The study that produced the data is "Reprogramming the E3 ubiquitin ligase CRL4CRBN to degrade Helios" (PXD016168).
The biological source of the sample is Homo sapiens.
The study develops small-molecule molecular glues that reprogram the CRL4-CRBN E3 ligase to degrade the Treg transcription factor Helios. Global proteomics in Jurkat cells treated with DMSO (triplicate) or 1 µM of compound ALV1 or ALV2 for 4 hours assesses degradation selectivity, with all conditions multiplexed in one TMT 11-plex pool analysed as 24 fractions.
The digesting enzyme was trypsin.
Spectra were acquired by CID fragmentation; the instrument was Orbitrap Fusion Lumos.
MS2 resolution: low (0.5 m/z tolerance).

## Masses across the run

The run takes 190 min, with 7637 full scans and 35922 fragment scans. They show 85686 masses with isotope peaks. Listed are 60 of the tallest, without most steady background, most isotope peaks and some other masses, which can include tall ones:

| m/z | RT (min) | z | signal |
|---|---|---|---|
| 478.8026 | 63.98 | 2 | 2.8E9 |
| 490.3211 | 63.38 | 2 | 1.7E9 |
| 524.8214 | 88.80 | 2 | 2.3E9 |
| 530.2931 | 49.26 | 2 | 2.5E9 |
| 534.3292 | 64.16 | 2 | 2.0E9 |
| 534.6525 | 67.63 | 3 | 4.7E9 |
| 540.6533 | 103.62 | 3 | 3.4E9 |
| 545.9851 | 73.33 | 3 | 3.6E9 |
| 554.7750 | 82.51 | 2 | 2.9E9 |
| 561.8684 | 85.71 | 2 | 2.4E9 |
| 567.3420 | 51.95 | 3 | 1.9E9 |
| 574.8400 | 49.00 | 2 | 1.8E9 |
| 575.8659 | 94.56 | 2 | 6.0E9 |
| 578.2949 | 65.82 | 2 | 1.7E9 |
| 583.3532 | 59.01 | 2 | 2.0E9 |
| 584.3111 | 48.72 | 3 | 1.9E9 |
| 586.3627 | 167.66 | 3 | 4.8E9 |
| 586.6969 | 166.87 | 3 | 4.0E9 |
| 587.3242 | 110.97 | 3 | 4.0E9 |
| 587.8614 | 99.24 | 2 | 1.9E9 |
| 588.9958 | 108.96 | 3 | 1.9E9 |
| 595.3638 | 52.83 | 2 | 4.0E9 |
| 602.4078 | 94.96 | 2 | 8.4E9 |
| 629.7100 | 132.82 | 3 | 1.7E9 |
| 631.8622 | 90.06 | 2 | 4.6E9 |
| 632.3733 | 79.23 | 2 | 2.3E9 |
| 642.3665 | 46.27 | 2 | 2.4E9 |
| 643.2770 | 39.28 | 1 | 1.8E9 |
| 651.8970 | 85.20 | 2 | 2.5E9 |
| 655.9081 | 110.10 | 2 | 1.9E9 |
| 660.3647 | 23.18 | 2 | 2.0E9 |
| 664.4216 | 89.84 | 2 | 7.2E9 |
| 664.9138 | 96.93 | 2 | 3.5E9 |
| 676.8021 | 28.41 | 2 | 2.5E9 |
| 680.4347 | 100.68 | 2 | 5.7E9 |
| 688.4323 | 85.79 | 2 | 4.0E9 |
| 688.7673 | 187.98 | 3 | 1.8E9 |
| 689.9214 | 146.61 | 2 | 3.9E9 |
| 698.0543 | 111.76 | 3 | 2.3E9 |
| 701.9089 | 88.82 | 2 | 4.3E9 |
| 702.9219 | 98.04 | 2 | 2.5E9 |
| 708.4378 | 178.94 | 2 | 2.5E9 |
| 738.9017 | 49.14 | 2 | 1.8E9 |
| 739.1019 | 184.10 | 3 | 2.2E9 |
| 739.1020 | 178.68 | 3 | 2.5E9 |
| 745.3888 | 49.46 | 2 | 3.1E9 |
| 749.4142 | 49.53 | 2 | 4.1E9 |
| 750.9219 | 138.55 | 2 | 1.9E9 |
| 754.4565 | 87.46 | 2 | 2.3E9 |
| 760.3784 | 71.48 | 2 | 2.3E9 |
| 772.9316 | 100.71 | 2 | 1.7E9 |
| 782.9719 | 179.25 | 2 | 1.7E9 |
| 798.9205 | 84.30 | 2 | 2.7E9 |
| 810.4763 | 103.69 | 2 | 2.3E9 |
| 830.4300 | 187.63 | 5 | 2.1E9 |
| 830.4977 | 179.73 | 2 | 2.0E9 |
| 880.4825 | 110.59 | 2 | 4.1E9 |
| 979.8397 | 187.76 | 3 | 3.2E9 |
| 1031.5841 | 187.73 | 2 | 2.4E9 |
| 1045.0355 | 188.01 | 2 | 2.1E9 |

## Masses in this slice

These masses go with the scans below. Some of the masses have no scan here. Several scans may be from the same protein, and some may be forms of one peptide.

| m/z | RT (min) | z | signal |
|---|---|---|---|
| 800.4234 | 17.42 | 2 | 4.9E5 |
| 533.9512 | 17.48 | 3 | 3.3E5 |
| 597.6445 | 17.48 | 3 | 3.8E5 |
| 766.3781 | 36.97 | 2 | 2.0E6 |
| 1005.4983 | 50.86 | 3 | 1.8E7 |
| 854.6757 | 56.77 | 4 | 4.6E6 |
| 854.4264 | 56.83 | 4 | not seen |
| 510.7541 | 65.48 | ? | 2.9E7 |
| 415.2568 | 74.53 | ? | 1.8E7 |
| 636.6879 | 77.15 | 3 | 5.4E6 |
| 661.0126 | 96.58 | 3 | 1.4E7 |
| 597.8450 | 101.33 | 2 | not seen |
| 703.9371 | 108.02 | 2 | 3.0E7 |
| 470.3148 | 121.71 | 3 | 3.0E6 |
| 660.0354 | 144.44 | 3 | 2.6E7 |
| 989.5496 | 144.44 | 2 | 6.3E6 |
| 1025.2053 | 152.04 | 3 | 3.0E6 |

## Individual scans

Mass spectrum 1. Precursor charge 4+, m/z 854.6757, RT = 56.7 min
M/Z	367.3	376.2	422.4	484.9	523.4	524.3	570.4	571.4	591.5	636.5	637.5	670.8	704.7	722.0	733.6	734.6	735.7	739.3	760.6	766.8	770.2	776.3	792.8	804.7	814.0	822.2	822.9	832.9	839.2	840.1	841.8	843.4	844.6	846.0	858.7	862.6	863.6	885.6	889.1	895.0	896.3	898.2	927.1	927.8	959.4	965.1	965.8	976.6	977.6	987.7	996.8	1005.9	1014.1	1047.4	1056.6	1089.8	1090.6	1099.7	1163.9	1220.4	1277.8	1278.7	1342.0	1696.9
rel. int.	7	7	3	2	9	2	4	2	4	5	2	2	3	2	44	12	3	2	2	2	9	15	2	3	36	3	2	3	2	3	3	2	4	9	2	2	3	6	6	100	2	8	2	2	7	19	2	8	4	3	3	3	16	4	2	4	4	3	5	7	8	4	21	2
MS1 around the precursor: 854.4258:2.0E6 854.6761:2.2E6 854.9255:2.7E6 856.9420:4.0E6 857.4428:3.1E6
Proposed peptide: [+229.1629]-DSPSQHSGRPSPGC[+57.0215]DSQTSQLDQPLFK[+229.1629] picked at isotope +1 0.85 or [+229.1629]-DSPSQHSGRPSPGC[+57.0215]DSQ[+0.9840]TSQLDQPLFK[+229.1629] 0.10
Annotated peaks for the first candidate: 367.3 is y4(2+), 376.2 is y1, 523.4 is y2, 524.3 is y2 iso1, 636.5 is y3, 637.5 is y3 iso1, 733.6 is y4, 734.6 is y4 iso1, 760.6 is b13(2+), 770.2 is b20-H2O(3+), 776.3 is b20(3+), 814.0 is b21(3+), 844.6 is y5-NH3, 895.0 is b23(3+), 965.1 is b25(3+), 976.6 is y6, 977.6 is y6 iso1, 1014.1 is b26(3+), 1089.8 is y7, 1090.6 is b19-H2O(2+), 1099.7 is b19(2+), 1277.8 is b22(2+), 1342.0 is b23(2+)

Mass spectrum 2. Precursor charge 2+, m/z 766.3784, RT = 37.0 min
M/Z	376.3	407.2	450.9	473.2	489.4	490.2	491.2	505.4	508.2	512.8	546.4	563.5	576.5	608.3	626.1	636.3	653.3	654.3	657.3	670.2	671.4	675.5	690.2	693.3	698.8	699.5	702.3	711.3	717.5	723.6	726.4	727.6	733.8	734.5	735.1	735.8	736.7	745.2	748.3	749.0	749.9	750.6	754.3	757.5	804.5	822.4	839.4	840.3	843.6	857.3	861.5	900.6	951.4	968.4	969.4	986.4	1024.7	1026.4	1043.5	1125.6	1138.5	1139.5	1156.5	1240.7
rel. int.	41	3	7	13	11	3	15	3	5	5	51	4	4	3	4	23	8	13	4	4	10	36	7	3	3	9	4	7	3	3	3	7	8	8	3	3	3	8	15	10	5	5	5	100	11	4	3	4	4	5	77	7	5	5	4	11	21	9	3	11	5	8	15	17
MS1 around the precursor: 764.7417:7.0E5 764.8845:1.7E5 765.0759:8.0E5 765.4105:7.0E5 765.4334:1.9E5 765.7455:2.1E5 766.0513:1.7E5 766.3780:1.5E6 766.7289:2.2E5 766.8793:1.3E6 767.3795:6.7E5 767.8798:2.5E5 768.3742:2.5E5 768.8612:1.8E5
Proposed peptide: QYDTYGEEGLK[+229.1629] 0.99
Annotated peaks: 376.3 is y1, 407.2 is b3, 489.4 is y2, 491.2 is b4-NH3, 508.2 is b4, 512.8 is y7(2+), 546.4 is y3, 563.5 is y8(2+), 653.3 is b5-H2O, 654.3 is b5-NH3, 671.4 is b5, 675.5 is y4, 711.3 is b6-NH3, 757.5 is parent-H2O(2+), 804.5 is y5, 839.4 is b7-H2O, 840.3 is b7-NH3, 843.6 is y6-H2O, 857.3 is b7, 861.5 is y6, 968.4 is b8-H2O, 986.4 is b8, 1024.7 is y7, 1026.4 is b9-NH3, 1043.5 is b9, 1125.6 is y8, 1138.5 is b10-H2O, 1139.5 is b10-NH3, 1156.5 is b10, 1240.7 is y9

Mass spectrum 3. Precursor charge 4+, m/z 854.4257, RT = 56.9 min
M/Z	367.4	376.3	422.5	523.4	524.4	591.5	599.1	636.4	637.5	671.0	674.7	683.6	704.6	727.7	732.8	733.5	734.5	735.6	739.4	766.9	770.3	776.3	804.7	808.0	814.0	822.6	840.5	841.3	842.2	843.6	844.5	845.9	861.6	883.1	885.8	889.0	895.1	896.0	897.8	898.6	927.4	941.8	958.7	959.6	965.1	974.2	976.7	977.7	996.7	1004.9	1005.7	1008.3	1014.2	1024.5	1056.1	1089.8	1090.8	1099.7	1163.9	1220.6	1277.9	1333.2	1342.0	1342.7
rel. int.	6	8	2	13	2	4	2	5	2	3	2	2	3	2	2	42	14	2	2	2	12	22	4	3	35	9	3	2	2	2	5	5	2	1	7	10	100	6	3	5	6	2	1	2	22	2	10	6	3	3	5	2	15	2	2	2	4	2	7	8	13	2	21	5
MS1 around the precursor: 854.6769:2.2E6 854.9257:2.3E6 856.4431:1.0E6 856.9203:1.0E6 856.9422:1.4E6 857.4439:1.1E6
Proposed peptide: [+229.1629]-DSPSQHSGRPSPGC[+57.0215]DSQTSQLDQPLFK[+229.1629] 0.99
Annotated peaks: 367.4 is y4(2+), 376.3 is y1, 523.4 is y2, 524.4 is y2 iso1, 591.5 is b9(2+), 636.4 is y3, 637.5 is y3 iso1, 683.6 is b11(2+), 733.5 is y4, 734.5 is y4 iso1, 770.3 is b20-H2O(3+), 776.3 is b20(3+), 814.0 is b21(3+), 840.5 is b14(2+), 844.5 is y5-NH3, 889.0 is b15-H2O(2+) or b23-H2O(3+), 895.1 is b23(3+), 959.6 is y6-NH3, 965.1 is b25(3+), 976.7 is y6, 977.7 is y6 iso1, 1005.7 is b17(2+), 1014.2 is b26(3+), 1056.1 is b18(2+), 1089.8 is y7, 1099.7 is b19(2+), 1277.9 is b22(2+), 1342.0 is b23(2+)

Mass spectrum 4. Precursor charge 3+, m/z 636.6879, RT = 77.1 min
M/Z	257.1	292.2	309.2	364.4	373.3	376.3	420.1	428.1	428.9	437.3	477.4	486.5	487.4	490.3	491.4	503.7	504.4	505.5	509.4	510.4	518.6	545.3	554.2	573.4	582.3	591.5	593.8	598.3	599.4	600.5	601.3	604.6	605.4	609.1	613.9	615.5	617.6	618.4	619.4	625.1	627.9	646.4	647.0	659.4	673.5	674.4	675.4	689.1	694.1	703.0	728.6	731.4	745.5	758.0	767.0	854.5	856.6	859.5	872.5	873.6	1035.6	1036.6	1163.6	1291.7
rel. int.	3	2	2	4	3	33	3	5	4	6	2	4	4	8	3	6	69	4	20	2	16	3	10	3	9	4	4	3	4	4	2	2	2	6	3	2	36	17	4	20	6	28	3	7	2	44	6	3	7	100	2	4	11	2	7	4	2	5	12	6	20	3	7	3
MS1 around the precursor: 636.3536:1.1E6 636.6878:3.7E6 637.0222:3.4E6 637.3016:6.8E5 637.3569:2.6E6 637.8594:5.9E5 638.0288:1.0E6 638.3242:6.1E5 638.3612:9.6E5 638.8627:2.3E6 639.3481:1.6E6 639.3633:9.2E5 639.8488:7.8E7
Proposed peptide: [+229.1629]-DSLEPTYQQLQK[+229.1629] 0.99
Annotated peaks: 373.3 is y4(2+), 376.3 is y1, 486.5 is y2-H2O, 487.4 is y2-NH3, 504.4 is y2, 505.5 is y2 iso1, 509.4 is b7-H2O(2+), 518.6 is b7(2+) or y6(2+), 545.3 is b3, 573.4 is b8-H2O(2+), 582.3 is b8(2+), 599.4 is y3-H2O, 600.5 is y3-NH3, 617.6 is y3, 618.4 is y3 iso1, 646.4 is b9(2+), 674.4 is b4, 675.4 is b4 iso1, 703.0 is b10(2+), 728.6 is y4-NH3, 745.5 is y4, 758.0 is b11-H2O(2+), 767.0 is b11(2+), 854.5 is b6-H2O, 856.6 is y5-NH3, 872.5 is b6, 1035.6 is b7, 1163.6 is b8, 1291.7 is b9

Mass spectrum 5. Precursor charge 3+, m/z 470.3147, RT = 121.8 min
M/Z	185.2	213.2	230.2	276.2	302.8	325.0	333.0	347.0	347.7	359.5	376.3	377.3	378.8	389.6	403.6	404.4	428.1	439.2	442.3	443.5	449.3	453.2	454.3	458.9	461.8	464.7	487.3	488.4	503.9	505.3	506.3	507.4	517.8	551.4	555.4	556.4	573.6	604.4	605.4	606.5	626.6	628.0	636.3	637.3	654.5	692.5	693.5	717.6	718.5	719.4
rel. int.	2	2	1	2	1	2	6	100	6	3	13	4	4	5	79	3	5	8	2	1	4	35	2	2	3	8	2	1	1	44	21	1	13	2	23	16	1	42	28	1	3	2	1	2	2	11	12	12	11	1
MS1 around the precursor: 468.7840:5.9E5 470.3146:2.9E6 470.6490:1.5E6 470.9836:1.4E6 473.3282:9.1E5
Proposed peptide: [+229.1629]-VLLHLVEK[+229.1629] 0.99
Annotated peaks: 347.0 is b4(2+), 359.5 is y4(2+), 376.3 is y1, 377.3 is y1 iso1, 403.6 is b5(2+), 428.1 is y5(2+), 453.2 is b6(2+), 505.3 is y2, 517.8 is b7(2+), 555.4 is b3, 604.4 is y3, 692.5 is b4, 717.6 is y4

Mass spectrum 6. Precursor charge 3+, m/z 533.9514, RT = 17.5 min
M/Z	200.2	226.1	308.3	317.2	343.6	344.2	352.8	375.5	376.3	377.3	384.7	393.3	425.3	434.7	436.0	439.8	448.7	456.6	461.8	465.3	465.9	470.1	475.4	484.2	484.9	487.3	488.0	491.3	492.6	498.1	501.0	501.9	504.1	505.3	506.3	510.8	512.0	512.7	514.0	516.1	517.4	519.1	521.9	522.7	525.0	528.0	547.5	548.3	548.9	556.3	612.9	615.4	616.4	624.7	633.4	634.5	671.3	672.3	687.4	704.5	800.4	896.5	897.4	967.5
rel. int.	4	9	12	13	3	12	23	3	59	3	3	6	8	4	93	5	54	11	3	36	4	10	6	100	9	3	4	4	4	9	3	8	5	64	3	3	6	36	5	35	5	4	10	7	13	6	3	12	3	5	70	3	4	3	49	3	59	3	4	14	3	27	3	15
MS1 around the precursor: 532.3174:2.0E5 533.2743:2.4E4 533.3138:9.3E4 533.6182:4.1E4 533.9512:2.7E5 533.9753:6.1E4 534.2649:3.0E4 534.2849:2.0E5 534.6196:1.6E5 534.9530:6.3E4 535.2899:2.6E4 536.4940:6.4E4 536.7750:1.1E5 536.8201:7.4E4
Proposed peptide: [+229.1629]-NPDDPQAQEK[+229.1629] 0.99
Annotated peaks: 317.2 is y3(2+), 344.2 is b1, 352.8 is y4(2+), 376.3 is y1, 377.3 is y1 iso1, 384.7 is b5(2+), 439.8 is b6-H2O(2+), 448.7 is b6(2+), 465.3 is y6(2+), 484.2 is b7(2+), 487.3 is y2-H2O, 505.3 is y2, 506.3 is y2 iso1, 548.3 is b8(2+), 556.3 is b3, 612.9 is b9(2+), 615.4 is y3-H2O, 616.4 is y3-NH3, 633.4 is y3, 634.5 is y3 iso1, 671.3 is b4, 672.3 is b4 iso1, 687.4 is y4-NH3, 704.5 is y4, 896.5 is b6, 897.4 is b6 iso1, 967.5 is b7

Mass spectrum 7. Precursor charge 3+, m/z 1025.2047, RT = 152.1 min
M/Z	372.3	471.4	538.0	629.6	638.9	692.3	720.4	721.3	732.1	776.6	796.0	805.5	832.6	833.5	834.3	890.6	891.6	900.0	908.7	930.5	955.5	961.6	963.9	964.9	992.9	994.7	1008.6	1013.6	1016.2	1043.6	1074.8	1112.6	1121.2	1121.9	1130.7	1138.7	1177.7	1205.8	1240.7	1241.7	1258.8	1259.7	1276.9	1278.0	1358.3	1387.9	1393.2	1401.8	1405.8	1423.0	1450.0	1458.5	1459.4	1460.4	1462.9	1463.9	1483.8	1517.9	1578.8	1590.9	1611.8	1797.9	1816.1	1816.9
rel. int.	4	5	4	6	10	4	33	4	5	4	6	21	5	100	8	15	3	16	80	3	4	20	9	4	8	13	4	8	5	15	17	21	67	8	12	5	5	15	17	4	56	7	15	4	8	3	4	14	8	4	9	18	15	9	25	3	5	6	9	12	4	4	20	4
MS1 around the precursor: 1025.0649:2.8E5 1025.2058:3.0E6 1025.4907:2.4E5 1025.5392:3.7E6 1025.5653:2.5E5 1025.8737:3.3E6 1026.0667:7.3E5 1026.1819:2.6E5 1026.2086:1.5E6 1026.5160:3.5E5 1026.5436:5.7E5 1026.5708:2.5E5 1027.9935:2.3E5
Proposed peptide: [+229.1629]-EC[+57.0215]SNIPLSQPQQGEAMLANFK[+229.1629]PR 0.99
Annotated peaks: 538.0 is y7(2+), 629.6 is y3, 638.9 is y9(2+), 720.4 is b4, 721.3 is b4 iso1, 732.1 is y11(2+), 776.6 is y4, 796.0 is y12(2+), 805.5 is a5, 833.5 is b5, 834.3 is b5 iso1, 890.6 is y5, 891.6 is y5 iso1, 908.7 is y14(2+), 930.5 is b6, 961.6 is y6, 1016.2 is y16(2+), 1043.6 is b7, 1074.8 is y7, 1112.6 is b8-H2O, 1121.2 is y18(2+), 1130.7 is b8, 1177.7 is y19(2+), 1205.8 is y8, 1240.7 is b9-H2O, 1258.8 is b9, 1259.7 is b9 iso1, 1276.9 is y9, 1278.0 is y9 iso1, 1358.3 is y22(2+), 1387.9 is y10-H2O, 1401.8 is b21(2+), 1405.8 is y10, 1462.9 is y11, 1463.9 is y11 iso1, 1483.8 is b11, 1590.9 is y12, 1611.8 is b12, 1797.9 is b14, 1816.1 is y14, 1816.9 is y14 iso1

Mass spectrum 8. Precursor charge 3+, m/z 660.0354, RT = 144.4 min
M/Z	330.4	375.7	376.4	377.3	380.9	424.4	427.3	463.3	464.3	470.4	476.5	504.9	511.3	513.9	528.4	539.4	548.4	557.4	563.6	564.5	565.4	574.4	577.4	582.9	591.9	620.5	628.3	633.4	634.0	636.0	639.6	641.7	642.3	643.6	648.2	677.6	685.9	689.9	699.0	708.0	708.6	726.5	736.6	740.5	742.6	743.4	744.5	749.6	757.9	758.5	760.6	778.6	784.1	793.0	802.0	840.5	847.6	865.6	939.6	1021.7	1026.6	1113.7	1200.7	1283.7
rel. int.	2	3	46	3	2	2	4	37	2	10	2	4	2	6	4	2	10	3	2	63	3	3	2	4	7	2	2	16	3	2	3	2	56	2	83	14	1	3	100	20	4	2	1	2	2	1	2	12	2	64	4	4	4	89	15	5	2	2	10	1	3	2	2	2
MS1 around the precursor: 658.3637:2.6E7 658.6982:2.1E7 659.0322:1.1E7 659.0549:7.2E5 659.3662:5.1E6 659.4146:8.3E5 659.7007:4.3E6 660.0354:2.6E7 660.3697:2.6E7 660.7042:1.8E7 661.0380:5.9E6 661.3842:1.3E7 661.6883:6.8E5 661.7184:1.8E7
Proposed peptide: [+229.1629]-TTFFNVSSSTLTSK[+229.1629] 0.99
Annotated peaks: 376.4 is y1, 377.3 is y1 iso1, 463.3 is y2, 464.3 is y2 iso1, 470.4 is b6(2+), 504.9 is b7-H2O(2+), 513.9 is b7(2+), 548.4 is b8-H2O(2+), 557.4 is b8(2+), 564.5 is y3, 565.4 is y3 iso1, 591.9 is b9-H2O(2+), 642.3 is b10-H2O(2+), 677.6 is y4, 699.0 is b11-H2O(2+), 708.0 is b11(2+), 726.5 is b4, 749.6 is b12-H2O(2+), 758.5 is b12(2+), 760.6 is y5-H2O, 778.6 is y5, 793.0 is b13-H2O(2+), 802.0 is b13(2+), 840.5 is b5, 939.6 is b6, 1026.6 is b7, 1113.7 is b8, 1200.7 is b9, 1283.7 is b10-H2O

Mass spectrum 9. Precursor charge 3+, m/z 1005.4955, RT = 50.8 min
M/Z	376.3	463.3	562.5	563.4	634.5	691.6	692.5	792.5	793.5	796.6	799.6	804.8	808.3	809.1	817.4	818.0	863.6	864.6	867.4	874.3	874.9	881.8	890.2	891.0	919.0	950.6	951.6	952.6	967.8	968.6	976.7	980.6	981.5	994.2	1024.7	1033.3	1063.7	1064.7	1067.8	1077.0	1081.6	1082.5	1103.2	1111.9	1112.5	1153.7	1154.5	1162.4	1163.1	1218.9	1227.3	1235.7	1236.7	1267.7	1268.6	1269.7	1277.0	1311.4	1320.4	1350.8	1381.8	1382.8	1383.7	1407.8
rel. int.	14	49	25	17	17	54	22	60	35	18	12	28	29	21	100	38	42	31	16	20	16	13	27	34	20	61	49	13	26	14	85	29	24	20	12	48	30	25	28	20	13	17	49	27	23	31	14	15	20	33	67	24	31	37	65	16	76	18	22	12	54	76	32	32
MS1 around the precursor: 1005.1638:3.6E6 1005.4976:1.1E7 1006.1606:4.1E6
Proposed peptide: [+229.1629]-HEENQLTADNPEGN[+0.9840]GDLSATEVSK[+229.1629] 0.95
Annotated peaks: 376.3 is y1, 463.3 is y2, 562.5 is y3, 634.5 is b9(2+), 691.6 is y4, 692.5 is y4 iso1, 792.5 is y5, 793.5 is y5 iso1, 804.8 is b12(2+), 817.4 is y14(2+), 863.6 is y6, 867.4 is b5, 919.0 is b15(2+), 950.6 is y7, 967.8 is y17(2+) or b16-H2O(2+), 976.7 is b16(2+), 980.6 is b6, 1033.3 is b17(2+), 1063.7 is y8, 1064.7 is y8 iso1, 1067.8 is b18-H2O(2+), 1081.6 is b7, 1103.2 is b19-H2O(2+), 1153.7 is b20-H2O(2+), 1162.4 is b20(2+), 1227.3 is b21(2+), 1235.7 is y10, 1267.7 is b9, 1277.0 is b22(2+), 1320.4 is b23(2+), 1350.8 is y11, 1381.8 is b10, 1407.8 is y12

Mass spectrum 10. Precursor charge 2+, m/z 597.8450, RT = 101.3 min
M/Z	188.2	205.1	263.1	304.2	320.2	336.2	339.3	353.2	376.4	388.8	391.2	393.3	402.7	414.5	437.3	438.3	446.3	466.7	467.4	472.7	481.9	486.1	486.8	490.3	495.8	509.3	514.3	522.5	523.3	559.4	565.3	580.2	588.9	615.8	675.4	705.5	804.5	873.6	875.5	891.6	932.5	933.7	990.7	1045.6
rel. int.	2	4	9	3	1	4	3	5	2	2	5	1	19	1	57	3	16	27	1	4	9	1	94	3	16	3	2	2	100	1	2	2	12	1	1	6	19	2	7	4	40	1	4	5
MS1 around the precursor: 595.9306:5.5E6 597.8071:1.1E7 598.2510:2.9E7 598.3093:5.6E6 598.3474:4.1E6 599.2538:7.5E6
Proposed peptide: [+229.1629]-HAGPIVSVW 0.99
Annotated peaks: 188.2 is y1-NH3, 205.1 is y1, 304.2 is y2, 339.3 is a1, 353.2 is b5(2+), 391.2 is y3, 402.7 is b6(2+), 437.3 is b7-H2O(2+), 438.3 is b2, 446.3 is b7(2+), 486.8 is b8-H2O(2+), 490.3 is y4, 495.8 is b8(2+), 588.9 is parent-H2O(2+), 705.5 is b5, 804.5 is b6, 873.6 is b7-H2O, 891.6 is b7, 990.7 is b8

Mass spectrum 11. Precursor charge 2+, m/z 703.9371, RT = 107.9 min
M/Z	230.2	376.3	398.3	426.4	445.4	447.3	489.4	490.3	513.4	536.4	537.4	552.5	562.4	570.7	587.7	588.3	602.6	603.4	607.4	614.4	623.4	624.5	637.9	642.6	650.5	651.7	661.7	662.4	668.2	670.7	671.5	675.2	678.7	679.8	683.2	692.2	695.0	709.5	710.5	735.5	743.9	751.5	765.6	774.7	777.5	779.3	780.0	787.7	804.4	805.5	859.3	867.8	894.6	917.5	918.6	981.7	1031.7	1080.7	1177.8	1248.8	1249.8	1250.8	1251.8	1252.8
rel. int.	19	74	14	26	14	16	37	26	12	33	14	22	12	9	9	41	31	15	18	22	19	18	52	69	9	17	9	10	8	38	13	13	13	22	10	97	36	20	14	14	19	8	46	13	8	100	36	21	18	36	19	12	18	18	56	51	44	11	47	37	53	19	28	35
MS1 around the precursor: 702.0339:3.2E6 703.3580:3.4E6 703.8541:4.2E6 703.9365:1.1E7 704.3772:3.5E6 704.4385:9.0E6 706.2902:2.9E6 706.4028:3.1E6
Proposed peptide: [+229.1629]-PVSEYIIK[+229.1629] 0.99
Annotated peaks: 376.3 is y1, 398.3 is a2, 426.4 is b2, 489.4 is y2, 513.4 is b3, 602.6 is y3, 603.4 is y3 iso1, 614.4 is a4, 642.6 is b4, 695.0 is parent-H2O(2+), 765.6 is y4, 777.5 is a5, 805.5 is b5, 894.6 is y5, 918.6 is b6, 981.7 is y6, 1031.7 is b7, 1080.7 is y7

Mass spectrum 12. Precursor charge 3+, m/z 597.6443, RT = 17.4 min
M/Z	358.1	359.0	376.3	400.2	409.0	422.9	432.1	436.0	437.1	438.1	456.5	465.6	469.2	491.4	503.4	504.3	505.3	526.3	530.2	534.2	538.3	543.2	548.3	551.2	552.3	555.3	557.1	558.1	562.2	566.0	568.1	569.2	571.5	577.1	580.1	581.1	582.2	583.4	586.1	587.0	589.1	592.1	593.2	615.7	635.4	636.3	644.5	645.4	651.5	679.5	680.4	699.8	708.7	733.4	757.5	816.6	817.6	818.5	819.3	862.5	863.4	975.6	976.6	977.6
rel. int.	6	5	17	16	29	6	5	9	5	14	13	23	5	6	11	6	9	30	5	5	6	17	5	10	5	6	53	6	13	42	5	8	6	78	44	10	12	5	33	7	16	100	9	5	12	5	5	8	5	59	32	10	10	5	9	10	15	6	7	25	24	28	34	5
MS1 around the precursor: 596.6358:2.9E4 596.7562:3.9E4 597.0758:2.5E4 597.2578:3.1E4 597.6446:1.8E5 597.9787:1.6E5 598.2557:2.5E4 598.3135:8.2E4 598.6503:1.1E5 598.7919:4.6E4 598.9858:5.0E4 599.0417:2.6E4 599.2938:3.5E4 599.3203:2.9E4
Proposed peptide: [+229.1629]-TGDETELHSSEK[+229.1629] 0.99
Annotated peaks: 376.3 is y1, 409.0 is y5(2+), 456.5 is y6-H2O(2+), 465.6 is y6(2+), 503.4 is b3, 505.3 is y2, 557.1 is b8(2+), 580.1 is y8(2+), 592.1 is parent-H2O(3+), 679.5 is y4, 680.4 is y4 iso1, 708.7 is b11(2+), 733.4 is b5, 816.6 is y5, 862.5 is b6, 975.6 is b7

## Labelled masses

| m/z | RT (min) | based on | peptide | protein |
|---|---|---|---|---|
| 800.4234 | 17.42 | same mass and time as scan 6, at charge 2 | [+229.1629]-NPDDPQAQEK[+229.1629] | DNAJB11 |
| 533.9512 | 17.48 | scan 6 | [+229.1629]-NPDDPQAQEK[+229.1629] | DNAJB11 |
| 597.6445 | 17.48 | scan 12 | [+229.1629]-TGDETELHSSEK[+229.1629] | BOD1L1 |
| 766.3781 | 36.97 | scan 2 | QYDTYGEEGLK[+229.1629] | DNAJB11 |
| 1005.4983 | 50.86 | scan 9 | [+229.1629]-HEENQLTADNPEGN[+0.9840]GDLSATEVSK[+229.1629] | BOD1L1 |
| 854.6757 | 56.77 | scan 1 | [+229.1629]-DSPSQHSGRPSPGC[+57.0215]DSQTSQLDQPLFK[+229.1629] picked at isotope +1 | TTC28 |
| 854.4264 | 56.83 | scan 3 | [+229.1629]-DSPSQHSGRPSPGC[+57.0215]DSQTSQLDQPLFK[+229.1629] | TTC28 |
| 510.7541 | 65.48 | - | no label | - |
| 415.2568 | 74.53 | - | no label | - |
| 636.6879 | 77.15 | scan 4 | [+229.1629]-DSLEPTYQQLQK[+229.1629] | TTC28 |
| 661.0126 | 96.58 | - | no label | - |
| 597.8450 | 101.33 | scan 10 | [+229.1629]-HAGPIVSVW | RPRD1B |
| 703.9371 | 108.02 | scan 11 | [+229.1629]-PVSEYIIK[+229.1629] | BOD1L1 |
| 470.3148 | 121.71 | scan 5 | [+229.1629]-VLLHLVEK[+229.1629] | TTC28 |
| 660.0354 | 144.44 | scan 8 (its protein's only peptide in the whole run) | [+229.1629]-TTFFNVSSSTLTSK[+229.1629] | KATNAL1 (or a close relative) (rests on one peptide) |
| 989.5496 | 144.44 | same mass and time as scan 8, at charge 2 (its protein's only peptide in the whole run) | [+229.1629]-TTFFNVSSSTLTSK[+229.1629] | KATNAL1 (or a close relative) (rests on one peptide) |
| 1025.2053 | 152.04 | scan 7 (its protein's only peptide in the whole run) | [+229.1629]-EC[+57.0215]SNIPLSQPQQGEAMLANFK[+229.1629]PR | GAN (rests on one peptide) |

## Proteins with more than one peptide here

- Scans 1, 3, 4 and 5: 3 peptides of Tetratricopeptide repeat protein 28 (TTC28, Q96AY4). These scans cover residues 177-188, 1744-1751 and 2261-2287 of its 2481 residues.
- Scans 2 and 6: 2 peptides of DnaJ homolog subfamily B member 11 (DNAJB11, Q9UBS4). These scans cover residues 57-66 and 85-95 of its 358 residues.
- Scans 9, 11 and 12: 3 peptides of Biorientation of chromosomes in cell division protein 1-like 1 (BOD1L1, Q8NFC6). These scans cover residues 753-764, 808-815 and 2347-2370 of its 3051 residues.